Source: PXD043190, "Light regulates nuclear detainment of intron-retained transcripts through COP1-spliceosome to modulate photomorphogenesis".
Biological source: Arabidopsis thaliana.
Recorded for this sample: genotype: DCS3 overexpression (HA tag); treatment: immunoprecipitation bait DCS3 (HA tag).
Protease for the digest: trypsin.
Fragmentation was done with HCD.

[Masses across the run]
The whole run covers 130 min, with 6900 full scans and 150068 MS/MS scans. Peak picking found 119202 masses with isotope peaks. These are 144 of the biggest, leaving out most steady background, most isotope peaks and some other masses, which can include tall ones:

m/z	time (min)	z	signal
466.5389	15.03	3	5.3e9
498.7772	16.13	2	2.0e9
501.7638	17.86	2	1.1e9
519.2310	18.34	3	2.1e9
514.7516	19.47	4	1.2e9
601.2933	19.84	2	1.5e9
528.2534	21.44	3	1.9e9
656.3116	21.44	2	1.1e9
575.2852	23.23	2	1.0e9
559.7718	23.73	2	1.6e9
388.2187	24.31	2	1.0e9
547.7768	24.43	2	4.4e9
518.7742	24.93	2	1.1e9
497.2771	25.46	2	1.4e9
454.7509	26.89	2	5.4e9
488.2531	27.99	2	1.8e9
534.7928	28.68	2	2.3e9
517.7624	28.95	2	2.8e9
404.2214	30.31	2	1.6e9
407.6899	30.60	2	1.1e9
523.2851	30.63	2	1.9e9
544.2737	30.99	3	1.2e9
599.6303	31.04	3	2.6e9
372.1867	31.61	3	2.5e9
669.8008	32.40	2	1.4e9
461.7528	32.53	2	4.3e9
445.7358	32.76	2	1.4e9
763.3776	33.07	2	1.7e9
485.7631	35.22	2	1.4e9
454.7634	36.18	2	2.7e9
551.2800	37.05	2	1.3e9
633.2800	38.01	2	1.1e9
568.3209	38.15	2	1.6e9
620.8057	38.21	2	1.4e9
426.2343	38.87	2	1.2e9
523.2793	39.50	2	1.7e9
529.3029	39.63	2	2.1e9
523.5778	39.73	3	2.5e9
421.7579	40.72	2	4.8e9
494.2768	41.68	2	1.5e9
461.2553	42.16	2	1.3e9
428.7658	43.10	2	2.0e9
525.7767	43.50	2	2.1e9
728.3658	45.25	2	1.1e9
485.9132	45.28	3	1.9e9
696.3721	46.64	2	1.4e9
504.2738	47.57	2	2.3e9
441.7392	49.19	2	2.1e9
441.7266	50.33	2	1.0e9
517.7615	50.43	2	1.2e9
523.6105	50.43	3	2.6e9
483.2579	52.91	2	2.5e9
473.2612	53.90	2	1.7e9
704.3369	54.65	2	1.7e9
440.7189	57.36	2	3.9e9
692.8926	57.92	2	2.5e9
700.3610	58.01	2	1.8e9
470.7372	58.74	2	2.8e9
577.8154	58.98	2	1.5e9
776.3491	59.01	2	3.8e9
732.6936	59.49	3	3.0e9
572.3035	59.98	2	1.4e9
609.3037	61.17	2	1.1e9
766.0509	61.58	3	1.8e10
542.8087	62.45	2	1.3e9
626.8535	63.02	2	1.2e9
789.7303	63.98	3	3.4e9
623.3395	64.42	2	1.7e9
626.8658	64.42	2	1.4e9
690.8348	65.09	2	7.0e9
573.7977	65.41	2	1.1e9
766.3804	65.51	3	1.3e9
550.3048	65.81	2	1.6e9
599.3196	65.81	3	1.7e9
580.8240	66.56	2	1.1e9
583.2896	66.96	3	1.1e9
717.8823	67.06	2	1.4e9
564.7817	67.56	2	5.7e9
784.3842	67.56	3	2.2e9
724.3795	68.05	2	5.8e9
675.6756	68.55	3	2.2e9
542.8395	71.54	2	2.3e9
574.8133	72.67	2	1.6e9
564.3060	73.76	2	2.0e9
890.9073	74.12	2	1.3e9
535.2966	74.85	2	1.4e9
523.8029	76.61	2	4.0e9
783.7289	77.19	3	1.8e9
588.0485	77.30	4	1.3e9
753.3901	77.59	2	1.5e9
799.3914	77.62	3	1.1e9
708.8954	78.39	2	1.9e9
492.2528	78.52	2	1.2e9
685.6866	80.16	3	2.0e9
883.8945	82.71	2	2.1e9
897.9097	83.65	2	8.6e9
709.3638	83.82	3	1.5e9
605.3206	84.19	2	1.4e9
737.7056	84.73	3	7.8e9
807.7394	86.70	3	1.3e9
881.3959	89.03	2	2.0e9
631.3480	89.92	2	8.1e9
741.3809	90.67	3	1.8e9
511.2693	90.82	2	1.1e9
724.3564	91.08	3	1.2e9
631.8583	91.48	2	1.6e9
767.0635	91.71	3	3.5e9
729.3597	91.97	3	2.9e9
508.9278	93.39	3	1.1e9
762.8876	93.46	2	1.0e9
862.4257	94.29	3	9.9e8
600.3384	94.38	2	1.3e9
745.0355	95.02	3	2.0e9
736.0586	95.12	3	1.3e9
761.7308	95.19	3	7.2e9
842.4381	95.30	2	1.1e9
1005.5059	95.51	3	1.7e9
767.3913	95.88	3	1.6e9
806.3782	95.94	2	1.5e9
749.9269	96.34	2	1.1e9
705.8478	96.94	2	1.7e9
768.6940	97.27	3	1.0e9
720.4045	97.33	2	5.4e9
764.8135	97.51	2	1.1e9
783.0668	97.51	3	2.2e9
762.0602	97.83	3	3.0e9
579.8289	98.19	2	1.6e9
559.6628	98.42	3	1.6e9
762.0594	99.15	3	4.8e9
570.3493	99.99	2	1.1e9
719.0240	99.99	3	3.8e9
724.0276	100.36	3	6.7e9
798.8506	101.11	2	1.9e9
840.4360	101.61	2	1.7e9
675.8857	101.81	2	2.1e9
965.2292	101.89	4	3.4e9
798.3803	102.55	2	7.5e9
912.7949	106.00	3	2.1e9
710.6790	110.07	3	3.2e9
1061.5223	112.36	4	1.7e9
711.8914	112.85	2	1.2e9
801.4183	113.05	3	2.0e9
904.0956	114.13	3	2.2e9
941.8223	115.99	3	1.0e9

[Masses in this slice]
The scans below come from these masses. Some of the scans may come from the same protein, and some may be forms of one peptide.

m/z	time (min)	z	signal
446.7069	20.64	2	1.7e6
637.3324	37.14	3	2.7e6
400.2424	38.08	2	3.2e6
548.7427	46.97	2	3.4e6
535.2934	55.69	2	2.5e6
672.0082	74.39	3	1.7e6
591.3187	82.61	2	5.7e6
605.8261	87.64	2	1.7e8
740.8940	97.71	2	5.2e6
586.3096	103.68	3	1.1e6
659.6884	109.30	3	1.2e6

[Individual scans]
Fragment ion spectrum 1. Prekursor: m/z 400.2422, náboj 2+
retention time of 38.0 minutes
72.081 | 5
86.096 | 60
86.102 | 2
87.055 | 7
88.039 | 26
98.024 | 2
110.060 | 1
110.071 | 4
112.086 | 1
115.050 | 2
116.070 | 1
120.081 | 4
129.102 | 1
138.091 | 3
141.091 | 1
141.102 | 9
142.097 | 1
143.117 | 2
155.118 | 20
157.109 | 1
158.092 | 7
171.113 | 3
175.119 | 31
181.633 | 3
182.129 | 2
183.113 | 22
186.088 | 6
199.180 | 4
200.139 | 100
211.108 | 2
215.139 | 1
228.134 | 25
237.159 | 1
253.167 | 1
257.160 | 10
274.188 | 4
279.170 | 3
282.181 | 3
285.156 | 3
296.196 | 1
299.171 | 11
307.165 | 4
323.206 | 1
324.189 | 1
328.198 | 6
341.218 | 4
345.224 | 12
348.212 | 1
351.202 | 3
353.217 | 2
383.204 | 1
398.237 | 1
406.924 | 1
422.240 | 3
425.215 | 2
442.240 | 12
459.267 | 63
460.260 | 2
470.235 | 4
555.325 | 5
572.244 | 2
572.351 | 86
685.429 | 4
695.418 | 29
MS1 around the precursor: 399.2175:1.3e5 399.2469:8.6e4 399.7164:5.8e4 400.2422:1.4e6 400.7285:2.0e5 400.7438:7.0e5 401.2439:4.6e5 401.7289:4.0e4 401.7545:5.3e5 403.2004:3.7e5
First choice: NLINAVR, 95%
Source protein: NAD(P)-binding Rossmann-fold superfamily protein (At4g18810, F4JRN8)
Ions assigned:
| m/z | ion |
|---|---|
| 175.119 | y1 |
| 274.188 | y2 |
| 345.224 | y3 |
| 459.267 | y4 |
| 572.351 | y5 |
| 685.429 | y6 |
| 228.134 | b2 |
| 341.218 | b3 |
| 157.109 | y1-H2O |
| 158.092 | y1-NH3 |
| 257.160 | y2-NH3 |
| 328.198 | y3-NH3 |
| 442.240 | y4-NH3 |
| 555.325 | y5-NH3 |
| 211.108 | b2-NH3 |
| 323.206 | b3-H2O |
| 324.189 | b3-NH3 |
| 87.055 | a1 |
| 200.139 | a2 |
| 143.117 | AV-CO internal |
| 171.113 | AV internal |
| 186.088 | NA internal |
| 285.156 | NAV internal |
| 299.171 | INA internal |
| 398.237 | INAV internal |
| 72.081 | immonium V |
| 86.096 | immonium L/I |
| 112.086 | immonium R-NH3 |

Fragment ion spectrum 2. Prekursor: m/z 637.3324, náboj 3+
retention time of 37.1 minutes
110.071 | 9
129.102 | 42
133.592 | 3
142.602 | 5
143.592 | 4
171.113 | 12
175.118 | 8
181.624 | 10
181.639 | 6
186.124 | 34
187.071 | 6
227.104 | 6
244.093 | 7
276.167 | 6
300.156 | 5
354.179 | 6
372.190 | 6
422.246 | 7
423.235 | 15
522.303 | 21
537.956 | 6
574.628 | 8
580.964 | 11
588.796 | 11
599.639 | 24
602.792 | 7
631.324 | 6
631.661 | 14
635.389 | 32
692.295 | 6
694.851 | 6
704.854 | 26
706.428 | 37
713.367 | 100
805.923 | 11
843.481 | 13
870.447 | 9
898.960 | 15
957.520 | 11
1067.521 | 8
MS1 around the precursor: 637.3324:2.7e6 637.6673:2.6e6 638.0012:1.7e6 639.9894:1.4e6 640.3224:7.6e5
First choice: LGEGKPENQNHAIVFTR, 85%; or IGEGKPENQNHAIVFTR, 10%
I/L variants: identical fragment masses.
Source protein: Callose synthase 9 (CALS9, Q9SFU6) (or a close relative)
Ions assigned, assuming the first:
| m/z | ion |
|---|---|
| 175.118 | y1 |
| 276.167 | y2 |
| 423.235 | y3 |
| 522.303 | y4 |
| 635.389 | y5 |
| 706.428 | y6 |
| 843.481 | y7 |
| 422.246 | y7 2+ |
| 957.520 | y8 |
| 713.367 | y12 2+ |
| 805.923 | y14 2+ |
| 870.447 | y15 2+ |
| 898.960 | y16 2+ |
| 599.639 | y16 3+ |
| 171.113 | b2 |
| 300.156 | b3 |
| 1067.521 | b10 |
| 602.792 | b11 2+ |
| 694.851 | b13 2+ |
| 704.854 | y12-NH3 2+ |
| 631.324 | prec-H2O 3+ |
| 631.661 | prec-NH3 3+ |
| 186.124 | GK internal |
| 187.071 | GE internal |
| 227.104 | PE internal |
| 244.093 | EN internal |
| 372.190 | GEGK internal |
| 110.071 | immonium H |

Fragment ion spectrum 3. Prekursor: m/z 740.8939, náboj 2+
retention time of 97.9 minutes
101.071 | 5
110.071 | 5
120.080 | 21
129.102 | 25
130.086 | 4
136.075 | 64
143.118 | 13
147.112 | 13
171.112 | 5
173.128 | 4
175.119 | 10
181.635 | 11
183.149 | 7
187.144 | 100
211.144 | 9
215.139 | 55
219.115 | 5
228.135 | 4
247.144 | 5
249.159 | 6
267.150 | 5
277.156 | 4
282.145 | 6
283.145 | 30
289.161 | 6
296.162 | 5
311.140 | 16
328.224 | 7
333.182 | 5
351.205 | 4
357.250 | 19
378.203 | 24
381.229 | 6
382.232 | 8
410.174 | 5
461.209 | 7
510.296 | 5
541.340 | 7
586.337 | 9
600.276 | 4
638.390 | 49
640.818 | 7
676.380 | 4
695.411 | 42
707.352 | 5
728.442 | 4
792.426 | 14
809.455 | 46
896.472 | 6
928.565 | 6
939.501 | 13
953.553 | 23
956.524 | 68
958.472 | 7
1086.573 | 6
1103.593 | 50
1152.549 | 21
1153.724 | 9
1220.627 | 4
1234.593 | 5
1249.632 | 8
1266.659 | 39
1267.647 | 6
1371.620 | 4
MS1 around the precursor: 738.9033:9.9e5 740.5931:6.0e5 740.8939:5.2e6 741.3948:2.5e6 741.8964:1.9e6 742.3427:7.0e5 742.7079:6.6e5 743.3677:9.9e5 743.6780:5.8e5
First choice: TLYFFNGPPSPLK, 99%
Source protein: NAD(P)-binding Rossmann-fold superfamily protein (At4g18810, F4JRN8)
Ions assigned:
| m/z | ion |
|---|---|
| 147.112 | y1 |
| 357.250 | y3 |
| 541.340 | y5 |
| 638.390 | y6 |
| 695.411 | y7 |
| 809.455 | y8 |
| 956.524 | y9 |
| 1103.593 | y10 |
| 1266.659 | y11 |
| 215.139 | b2 |
| 378.203 | b3 |
| 129.102 | y1-H2O |
| 130.086 | y1-NH3 |
| 792.426 | y8-NH3 |
| 939.501 | y9-NH3 |
| 1086.573 | y10-NH3 |
| 1249.632 | y11-NH3 |
| 187.144 | a2 |
| 183.149 | PL-CO internal |
| 211.144 | PL internal |
| 249.159 | LY-CO internal |
| 277.156 | LY internal |
| 282.145 | PPS internal |
| 283.145 | YF-CO internal |
| 311.140 | YF internal |
| 120.080 | immonium F |
| 136.075 | immonium Y |

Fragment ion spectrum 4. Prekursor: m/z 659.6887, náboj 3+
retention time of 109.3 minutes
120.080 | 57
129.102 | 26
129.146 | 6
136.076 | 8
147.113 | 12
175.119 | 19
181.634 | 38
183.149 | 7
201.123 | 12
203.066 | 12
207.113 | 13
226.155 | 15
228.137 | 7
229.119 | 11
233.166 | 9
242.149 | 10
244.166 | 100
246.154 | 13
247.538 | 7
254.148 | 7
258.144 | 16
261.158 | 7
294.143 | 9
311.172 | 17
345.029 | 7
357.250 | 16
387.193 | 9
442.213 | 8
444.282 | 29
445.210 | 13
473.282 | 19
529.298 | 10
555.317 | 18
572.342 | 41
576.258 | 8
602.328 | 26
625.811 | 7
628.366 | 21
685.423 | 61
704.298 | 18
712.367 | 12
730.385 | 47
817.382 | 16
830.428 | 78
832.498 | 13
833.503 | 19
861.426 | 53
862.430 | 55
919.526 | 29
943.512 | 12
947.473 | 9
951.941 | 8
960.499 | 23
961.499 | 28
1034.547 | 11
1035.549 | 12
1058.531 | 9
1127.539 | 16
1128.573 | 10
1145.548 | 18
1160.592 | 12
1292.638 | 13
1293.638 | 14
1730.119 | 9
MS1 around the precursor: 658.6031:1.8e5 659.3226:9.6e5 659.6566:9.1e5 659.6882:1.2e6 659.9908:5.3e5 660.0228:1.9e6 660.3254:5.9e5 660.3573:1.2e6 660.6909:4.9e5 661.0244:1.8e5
First choice: KLTEGVSDLDSFLQSLPK, 99%
Source protein: Putative BPI/LBP family protein At1g04970 (At1g04970, Q9MAU5)
Ions assigned:
| m/z | ion |
|---|---|
| 147.113 | y1 |
| 244.166 | y2 |
| 357.250 | y3 |
| 444.282 | y4 |
| 572.342 | y5 |
| 685.423 | y6 |
| 832.498 | y7 |
| 919.526 | y8 |
| 1034.547 | y9 |
| 529.298 | b5 |
| 628.366 | b6 |
| 830.428 | b8 |
| 943.512 | b9 |
| 1058.531 | b10 |
| 1292.638 | b12 |
| 129.102 | y1-H2O |
| 226.155 | y2-H2O |
| 555.317 | y5-NH3 |
| 201.123 | SL internal |
| 203.066 | SD internal |
| 229.119 | DL internal |
| 233.166 | FL-CO internal |
| 242.149 | LQ internal |
| 261.158 | FL internal |
| 120.080 | immonium F |
| 1035.549 | y9 M+1 |
| 1293.638 | b12 M+1 |

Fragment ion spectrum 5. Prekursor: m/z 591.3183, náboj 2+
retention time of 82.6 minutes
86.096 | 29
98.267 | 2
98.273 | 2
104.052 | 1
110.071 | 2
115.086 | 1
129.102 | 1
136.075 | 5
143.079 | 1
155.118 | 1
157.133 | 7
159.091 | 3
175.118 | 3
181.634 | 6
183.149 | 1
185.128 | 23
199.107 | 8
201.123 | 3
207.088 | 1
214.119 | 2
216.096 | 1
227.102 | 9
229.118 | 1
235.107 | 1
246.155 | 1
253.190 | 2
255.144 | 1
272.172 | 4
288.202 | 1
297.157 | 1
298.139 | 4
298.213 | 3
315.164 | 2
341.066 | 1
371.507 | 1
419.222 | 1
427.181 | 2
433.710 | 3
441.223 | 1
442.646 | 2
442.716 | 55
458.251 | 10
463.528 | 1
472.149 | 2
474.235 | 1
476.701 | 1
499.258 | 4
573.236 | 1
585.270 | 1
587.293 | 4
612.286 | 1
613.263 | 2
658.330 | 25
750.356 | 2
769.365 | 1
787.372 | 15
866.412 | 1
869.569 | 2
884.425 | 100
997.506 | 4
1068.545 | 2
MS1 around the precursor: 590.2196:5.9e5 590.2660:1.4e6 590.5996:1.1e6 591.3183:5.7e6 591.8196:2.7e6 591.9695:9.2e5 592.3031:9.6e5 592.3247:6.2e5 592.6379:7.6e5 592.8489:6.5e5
First choice: LAIPEAEWPR, 99%
Source protein: Glutamyl-tRNA reductase 1, chloroplastic (HEMA1, P42804) (or a close relative)
Ions assigned:
| m/z | ion |
|---|---|
| 175.118 | y1 |
| 272.172 | y2 |
| 458.251 | y3 |
| 587.293 | y4 |
| 658.330 | y5 |
| 787.372 | y6 |
| 884.425 | y7 |
| 442.716 | y7 2+ |
| 997.506 | y8 |
| 499.258 | y8 2+ |
| 1068.545 | y9 |
| 185.128 | b2 |
| 298.213 | b3 |
| 255.144 | y2-NH3 |
| 441.223 | y3-NH3 |
| 769.365 | y6-H2O |
| 866.412 | y7-H2O |
| 433.710 | y7-H2O 2+ |
| 157.133 | a2 |
| 199.107 | PE-CO internal |
| 227.102 | PE internal |
| 298.139 | PEA internal |
| 427.181 | PEAE internal |
| 613.263 | PEAEW internal |
| 86.096 | immonium L/I |
| 159.091 | immonium W |

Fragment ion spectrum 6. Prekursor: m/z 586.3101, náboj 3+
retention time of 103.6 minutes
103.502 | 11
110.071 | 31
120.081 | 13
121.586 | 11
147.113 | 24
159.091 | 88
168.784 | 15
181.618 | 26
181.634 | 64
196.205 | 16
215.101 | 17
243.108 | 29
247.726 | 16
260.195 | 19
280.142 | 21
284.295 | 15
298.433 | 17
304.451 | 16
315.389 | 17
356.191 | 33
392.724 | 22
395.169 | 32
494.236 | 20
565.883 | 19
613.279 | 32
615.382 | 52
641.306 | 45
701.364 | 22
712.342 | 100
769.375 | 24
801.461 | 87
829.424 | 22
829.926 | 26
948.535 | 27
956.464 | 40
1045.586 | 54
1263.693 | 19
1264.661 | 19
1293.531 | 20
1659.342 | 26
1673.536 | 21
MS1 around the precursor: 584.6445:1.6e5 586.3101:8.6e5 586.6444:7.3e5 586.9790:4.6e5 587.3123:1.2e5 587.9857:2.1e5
First choice: VDAAHFAPFWNQIIK, 99%
Source protein: Callose synthase 9 (CALS9, Q9SFU6)
Ions assigned:
| m/z | ion |
|---|---|
| 147.113 | y1 |
| 260.195 | y2 |
| 615.382 | y5 |
| 801.461 | y6 |
| 948.535 | y7 |
| 1045.586 | y8 |
| 1263.693 | y10 |
| 829.424 | y14 2+ |
| 215.101 | b2 |
| 494.236 | b5 |
| 641.306 | b6 |
| 712.342 | b7 |
| 956.464 | b9 |
| 392.724 | y6-NH3 2+ |
| 243.108 | NQ internal |
| 280.142 | AAH internal |
| 356.191 | NQI internal |
| 395.169 | DAAH internal |
| 110.071 | immonium H |
| 120.081 | immonium F |
| 159.091 | immonium W |
| 829.926 | y14 2+ M+1 |

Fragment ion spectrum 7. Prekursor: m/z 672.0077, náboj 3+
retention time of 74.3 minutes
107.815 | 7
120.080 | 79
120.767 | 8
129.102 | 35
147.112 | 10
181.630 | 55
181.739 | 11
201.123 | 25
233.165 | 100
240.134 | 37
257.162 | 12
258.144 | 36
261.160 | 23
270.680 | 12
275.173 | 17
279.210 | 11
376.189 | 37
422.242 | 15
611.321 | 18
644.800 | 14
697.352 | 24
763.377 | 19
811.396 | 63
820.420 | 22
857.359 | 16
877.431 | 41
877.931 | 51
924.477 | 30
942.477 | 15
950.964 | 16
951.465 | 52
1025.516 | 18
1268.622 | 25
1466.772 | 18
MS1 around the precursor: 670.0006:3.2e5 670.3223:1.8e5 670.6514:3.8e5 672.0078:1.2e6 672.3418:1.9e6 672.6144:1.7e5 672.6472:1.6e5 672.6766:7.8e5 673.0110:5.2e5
First choice: IFDIEKDQTLNSSTFQK, 99%
Source protein: 4-alpha-glucanotransferase DPE2 (DPE2, Q8RXD9)
Ions assigned:
| m/z | ion |
|---|---|
| 147.112 | y1 |
| 275.173 | y2 |
| 422.242 | y3 |
| 697.352 | y6 |
| 811.396 | y7 |
| 924.477 | y8 |
| 1025.516 | y9 |
| 1268.622 | y11 |
| 763.377 | y13 2+ |
| 877.431 | y15 2+ |
| 950.964 | y16 2+ |
| 261.160 | b2 |
| 376.189 | b3 |
| 129.102 | y1-H2O |
| 257.162 | y2-H2O |
| 258.144 | y2-NH3 |
| 233.165 | a2 |
| 120.080 | immonium F |
| 877.931 | y15 2+ M+1 |

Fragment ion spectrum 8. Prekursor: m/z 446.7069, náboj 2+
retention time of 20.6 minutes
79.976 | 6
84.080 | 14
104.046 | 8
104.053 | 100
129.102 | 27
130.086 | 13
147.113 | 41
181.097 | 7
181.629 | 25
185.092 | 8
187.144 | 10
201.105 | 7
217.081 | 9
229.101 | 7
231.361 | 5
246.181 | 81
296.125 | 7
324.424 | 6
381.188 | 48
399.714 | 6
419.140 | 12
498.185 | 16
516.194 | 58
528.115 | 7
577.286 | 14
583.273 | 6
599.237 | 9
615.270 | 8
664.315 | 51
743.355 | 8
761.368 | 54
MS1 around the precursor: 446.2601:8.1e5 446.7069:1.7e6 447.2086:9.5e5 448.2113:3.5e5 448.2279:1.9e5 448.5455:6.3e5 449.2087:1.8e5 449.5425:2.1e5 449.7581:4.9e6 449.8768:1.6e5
First choice: MPSESDVK, 98%
Source protein: 4-alpha-glucanotransferase DPE2 (DPE2, Q8RXD9)
Ions assigned:
| m/z | ion |
|---|---|
| 147.113 | y1 |
| 246.181 | y2 |
| 577.286 | y5 |
| 664.315 | y6 |
| 761.368 | y7 |
| 381.188 | y7 2+ |
| 229.101 | b2 |
| 129.102 | y1-H2O |
| 130.086 | y1-NH3 |
| 743.355 | y7-H2O |
| 201.105 | a2 |
| 185.092 | PS internal |
| 217.081 | SE internal |
| 419.140 | SESD internal |
| 516.194 | PSESD internal |
| 84.080 | immonium K-NH3 |
| 104.053 | immonium M |

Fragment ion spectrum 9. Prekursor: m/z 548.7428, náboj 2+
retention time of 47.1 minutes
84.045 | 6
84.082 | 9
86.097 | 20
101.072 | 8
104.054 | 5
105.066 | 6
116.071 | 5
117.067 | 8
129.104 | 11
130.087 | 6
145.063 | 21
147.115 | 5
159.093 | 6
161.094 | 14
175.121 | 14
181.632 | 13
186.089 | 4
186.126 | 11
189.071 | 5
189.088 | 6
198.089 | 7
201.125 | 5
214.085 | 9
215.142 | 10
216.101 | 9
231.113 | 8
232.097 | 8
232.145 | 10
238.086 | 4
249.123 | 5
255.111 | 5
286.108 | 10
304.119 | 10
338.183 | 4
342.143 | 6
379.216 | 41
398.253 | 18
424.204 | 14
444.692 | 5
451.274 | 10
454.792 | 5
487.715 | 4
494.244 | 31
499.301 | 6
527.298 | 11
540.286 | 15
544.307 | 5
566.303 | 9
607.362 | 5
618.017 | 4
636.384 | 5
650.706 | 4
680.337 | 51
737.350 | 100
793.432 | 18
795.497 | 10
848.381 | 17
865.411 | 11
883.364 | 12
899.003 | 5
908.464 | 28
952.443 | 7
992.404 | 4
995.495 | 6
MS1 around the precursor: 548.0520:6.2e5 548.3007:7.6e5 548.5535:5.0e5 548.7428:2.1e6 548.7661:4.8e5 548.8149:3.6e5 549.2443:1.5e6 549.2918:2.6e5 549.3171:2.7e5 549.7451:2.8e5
First choice: SGSQGWDFGR, 99%
Source protein: NAD(P)-binding Rossmann-fold superfamily protein (At4g18810, F4JRN8)
Ions assigned:
| m/z | ion |
|---|---|
| 175.121 | y1 |
| 232.145 | y2 |
| 379.216 | y3 |
| 494.244 | y4 |
| 737.350 | y6 |
| 865.411 | y7 |
| 952.443 | y8 |
| 145.063 | b2 |
| 232.097 | b3 |
| 848.381 | y7-NH3 |
| 424.204 | y7-H2O 2+ |
| 214.085 | b3-H2O |
| 342.143 | b4-H2O |
| 117.067 | a2 |
| 186.089 | QG internal |
| 198.089 | SQ-H2O internal |
| 216.101 | SQ internal |
| 84.045 | immonium Q-NH3 |
| 101.072 | immonium Q |
| 159.093 | immonium W |

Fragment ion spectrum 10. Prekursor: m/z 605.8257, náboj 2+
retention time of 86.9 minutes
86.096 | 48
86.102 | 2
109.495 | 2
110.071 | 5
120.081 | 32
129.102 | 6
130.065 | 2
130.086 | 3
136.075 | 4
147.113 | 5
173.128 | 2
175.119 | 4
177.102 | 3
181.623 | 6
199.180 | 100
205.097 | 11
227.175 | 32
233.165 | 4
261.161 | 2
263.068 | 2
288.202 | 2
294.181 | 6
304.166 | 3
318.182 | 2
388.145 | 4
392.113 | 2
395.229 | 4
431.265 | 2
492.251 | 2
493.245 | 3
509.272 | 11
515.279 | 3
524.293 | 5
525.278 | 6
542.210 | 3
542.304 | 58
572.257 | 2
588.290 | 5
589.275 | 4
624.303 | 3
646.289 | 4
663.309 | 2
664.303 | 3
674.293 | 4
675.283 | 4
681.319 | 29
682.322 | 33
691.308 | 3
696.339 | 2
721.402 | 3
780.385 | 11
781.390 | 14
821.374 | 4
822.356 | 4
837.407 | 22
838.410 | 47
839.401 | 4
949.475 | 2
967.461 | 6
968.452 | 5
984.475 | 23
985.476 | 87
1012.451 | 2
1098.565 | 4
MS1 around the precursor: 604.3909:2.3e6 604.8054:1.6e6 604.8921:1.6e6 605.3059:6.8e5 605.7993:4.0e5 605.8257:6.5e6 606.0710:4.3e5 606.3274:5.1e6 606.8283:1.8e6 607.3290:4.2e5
First choice: LIFGVGDNTFK, 99%
Source protein: NAD(P)-binding Rossmann-fold superfamily protein (At4g18810, F4JRN8)
Ions assigned:
| m/z | ion |
|---|---|
| 147.113 | y1 |
| 294.181 | y2 |
| 395.229 | y3 |
| 509.272 | y4 |
| 624.303 | y5 |
| 681.319 | y6 |
| 780.385 | y7 |
| 837.407 | y8 |
| 984.475 | y9 |
| 227.175 | b2 |
| 431.265 | b4 |
| 129.102 | y1-H2O |
| 130.086 | y1-NH3 |
| 492.251 | y4-NH3 |
| 663.309 | y6-H2O |
| 967.461 | y9-NH3 |
| 199.180 | a2 |
| 177.102 | FG-CO internal |
| 205.097 | FG internal |
| 233.165 | IF-CO internal |
| 261.161 | IF internal |
| 304.166 | FGV internal |
| 318.182 | IFG internal |
| 388.145 | GDNT internal |
| 86.096 | immonium L/I |
| 120.081 | immonium F |

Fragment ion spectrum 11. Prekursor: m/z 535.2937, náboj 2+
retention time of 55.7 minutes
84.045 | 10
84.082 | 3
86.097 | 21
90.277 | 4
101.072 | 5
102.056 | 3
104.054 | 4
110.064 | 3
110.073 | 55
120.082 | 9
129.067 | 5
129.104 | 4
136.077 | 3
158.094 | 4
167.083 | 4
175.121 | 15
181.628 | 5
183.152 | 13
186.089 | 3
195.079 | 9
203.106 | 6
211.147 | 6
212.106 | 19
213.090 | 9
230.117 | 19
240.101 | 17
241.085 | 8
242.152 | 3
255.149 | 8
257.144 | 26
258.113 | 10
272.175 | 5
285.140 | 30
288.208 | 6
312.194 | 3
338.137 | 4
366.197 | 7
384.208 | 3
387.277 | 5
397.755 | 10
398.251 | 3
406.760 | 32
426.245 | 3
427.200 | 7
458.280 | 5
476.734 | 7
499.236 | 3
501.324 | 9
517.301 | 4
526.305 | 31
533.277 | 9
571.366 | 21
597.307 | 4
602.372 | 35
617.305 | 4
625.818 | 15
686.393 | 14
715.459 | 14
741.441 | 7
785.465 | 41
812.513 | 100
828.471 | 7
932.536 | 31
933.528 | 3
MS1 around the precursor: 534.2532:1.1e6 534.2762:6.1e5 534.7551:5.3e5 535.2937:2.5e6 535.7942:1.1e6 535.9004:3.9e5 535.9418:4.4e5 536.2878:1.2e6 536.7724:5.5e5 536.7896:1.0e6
First choice: HFVDISVPR, 99%
Source protein: Glutamyl-tRNA reductase 1, chloroplastic (HEMA1, P42804)
Ions assigned:
| m/z | ion |
|---|---|
| 175.121 | y1 |
| 272.175 | y2 |
| 458.280 | y4 |
| 571.366 | y5 |
| 686.393 | y6 |
| 785.465 | y7 |
| 932.536 | y8 |
| 285.140 | b2 |
| 384.208 | b3 |
| 499.236 | b4 |
| 158.094 | y1-NH3 |
| 255.149 | y2-NH3 |
| 366.197 | b3-H2O |
| 257.144 | a2 |
| 86.097 | immonium L/I |
| 110.073 | immonium H |
| 120.082 | immonium F |

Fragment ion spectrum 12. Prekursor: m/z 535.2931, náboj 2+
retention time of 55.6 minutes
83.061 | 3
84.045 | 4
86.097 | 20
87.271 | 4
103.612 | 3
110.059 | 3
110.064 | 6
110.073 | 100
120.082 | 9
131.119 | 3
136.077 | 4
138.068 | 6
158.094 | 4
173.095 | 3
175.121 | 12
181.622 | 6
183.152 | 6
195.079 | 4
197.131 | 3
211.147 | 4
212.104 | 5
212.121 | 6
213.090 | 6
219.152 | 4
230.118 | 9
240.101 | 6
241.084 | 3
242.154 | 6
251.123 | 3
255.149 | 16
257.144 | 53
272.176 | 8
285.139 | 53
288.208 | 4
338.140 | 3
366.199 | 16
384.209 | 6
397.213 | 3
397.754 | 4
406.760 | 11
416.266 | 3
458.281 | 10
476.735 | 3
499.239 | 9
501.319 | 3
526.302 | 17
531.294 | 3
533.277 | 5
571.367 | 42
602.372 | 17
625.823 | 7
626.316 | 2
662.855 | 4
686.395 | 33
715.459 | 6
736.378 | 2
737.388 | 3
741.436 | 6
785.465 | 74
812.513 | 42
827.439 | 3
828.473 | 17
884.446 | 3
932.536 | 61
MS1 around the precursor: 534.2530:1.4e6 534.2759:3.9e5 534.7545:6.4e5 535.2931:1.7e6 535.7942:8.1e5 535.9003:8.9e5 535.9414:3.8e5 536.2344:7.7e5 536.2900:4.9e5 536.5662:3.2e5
Same precursor as scan 11 and at about the same time. The peaks in common include scan 11's b4, y1, y2, y4, y5, y6, y7 and y8.
First choice: HFVDISVPR, 99%
Source protein: Glutamyl-tRNA reductase 1, chloroplastic (HEMA1, P42804)
Ions assigned:
| m/z | ion |
|---|---|
| 175.121 | y1 |
| 272.176 | y2 |
| 458.281 | y4 |
| 571.367 | y5 |
| 686.395 | y6 |
| 785.465 | y7 |
| 932.536 | y8 |
| 285.139 | b2 |
| 384.209 | b3 |
| 499.239 | b4 |
| 158.094 | y1-NH3 |
| 255.149 | y2-NH3 |
| 366.199 | b3-H2O |
| 257.144 | a2 |
| 526.302 | prec-H2O 2+ |
| 197.131 | VP internal |
| 86.097 | immonium L/I |
| 110.073 | immonium H |
| 120.082 | immonium F |

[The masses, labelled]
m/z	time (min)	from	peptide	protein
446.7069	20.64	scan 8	MPSESDVK	DPE2
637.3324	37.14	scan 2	LGEGKPENQNHAIVFTR	CALS9 (or a close relative)
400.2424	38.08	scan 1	NLINAVR	NAD(P)-binding Rossmann-fold superfamily protein (F4JRN8)
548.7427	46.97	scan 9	SGSQGWDFGR	NAD(P)-binding Rossmann-fold superfamily protein (F4JRN8)
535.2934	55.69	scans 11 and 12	HFVDISVPR	HEMA1
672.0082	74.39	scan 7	IFDIEKDQTLNSSTFQK	DPE2
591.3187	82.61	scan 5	LAIPEAEWPR	HEMA1 (or a close relative)
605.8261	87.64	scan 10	LIFGVGDNTFK	NAD(P)-binding Rossmann-fold superfamily protein (F4JRN8)
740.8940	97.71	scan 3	TLYFFNGPPSPLK	NAD(P)-binding Rossmann-fold superfamily protein (F4JRN8)
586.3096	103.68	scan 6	VDAAHFAPFWNQIIK	CALS9
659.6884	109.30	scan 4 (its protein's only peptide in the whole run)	KLTEGVSDLDSFLQSLPK	At1g04970 (rests on one peptide)

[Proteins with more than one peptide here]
- Scans 1, 3, 9 and 10: 4 peptides of NAD(P)-binding Rossmann-fold superfamily protein (At4g18810, F4JRN8). These scans cover residues 73-82, 86-98, 238-244 and 254-264 of its 627 residues.
- Scans 2 and 6: 2 peptides of Callose synthase 9 (CALS9, Q9SFU6). These scans cover residues 795-809 and 1262-1278 of its 1890 residues. 1 of the peptides could also come from a close relative.
- Scans 5, 11 and 12: 2 peptides of Glutamyl-tRNA reductase 1, chloroplastic (HEMA1, P42804). These scans cover residues 115-124 and 376-384 of its 543 residues. 1 of the peptides could also come from a close relative.
- Scans 7 and 8: 2 peptides of 4-alpha-glucanotransferase DPE2 (DPE2, Q8RXD9). These scans cover residues 387-403 and 784-791 of its 955 residues.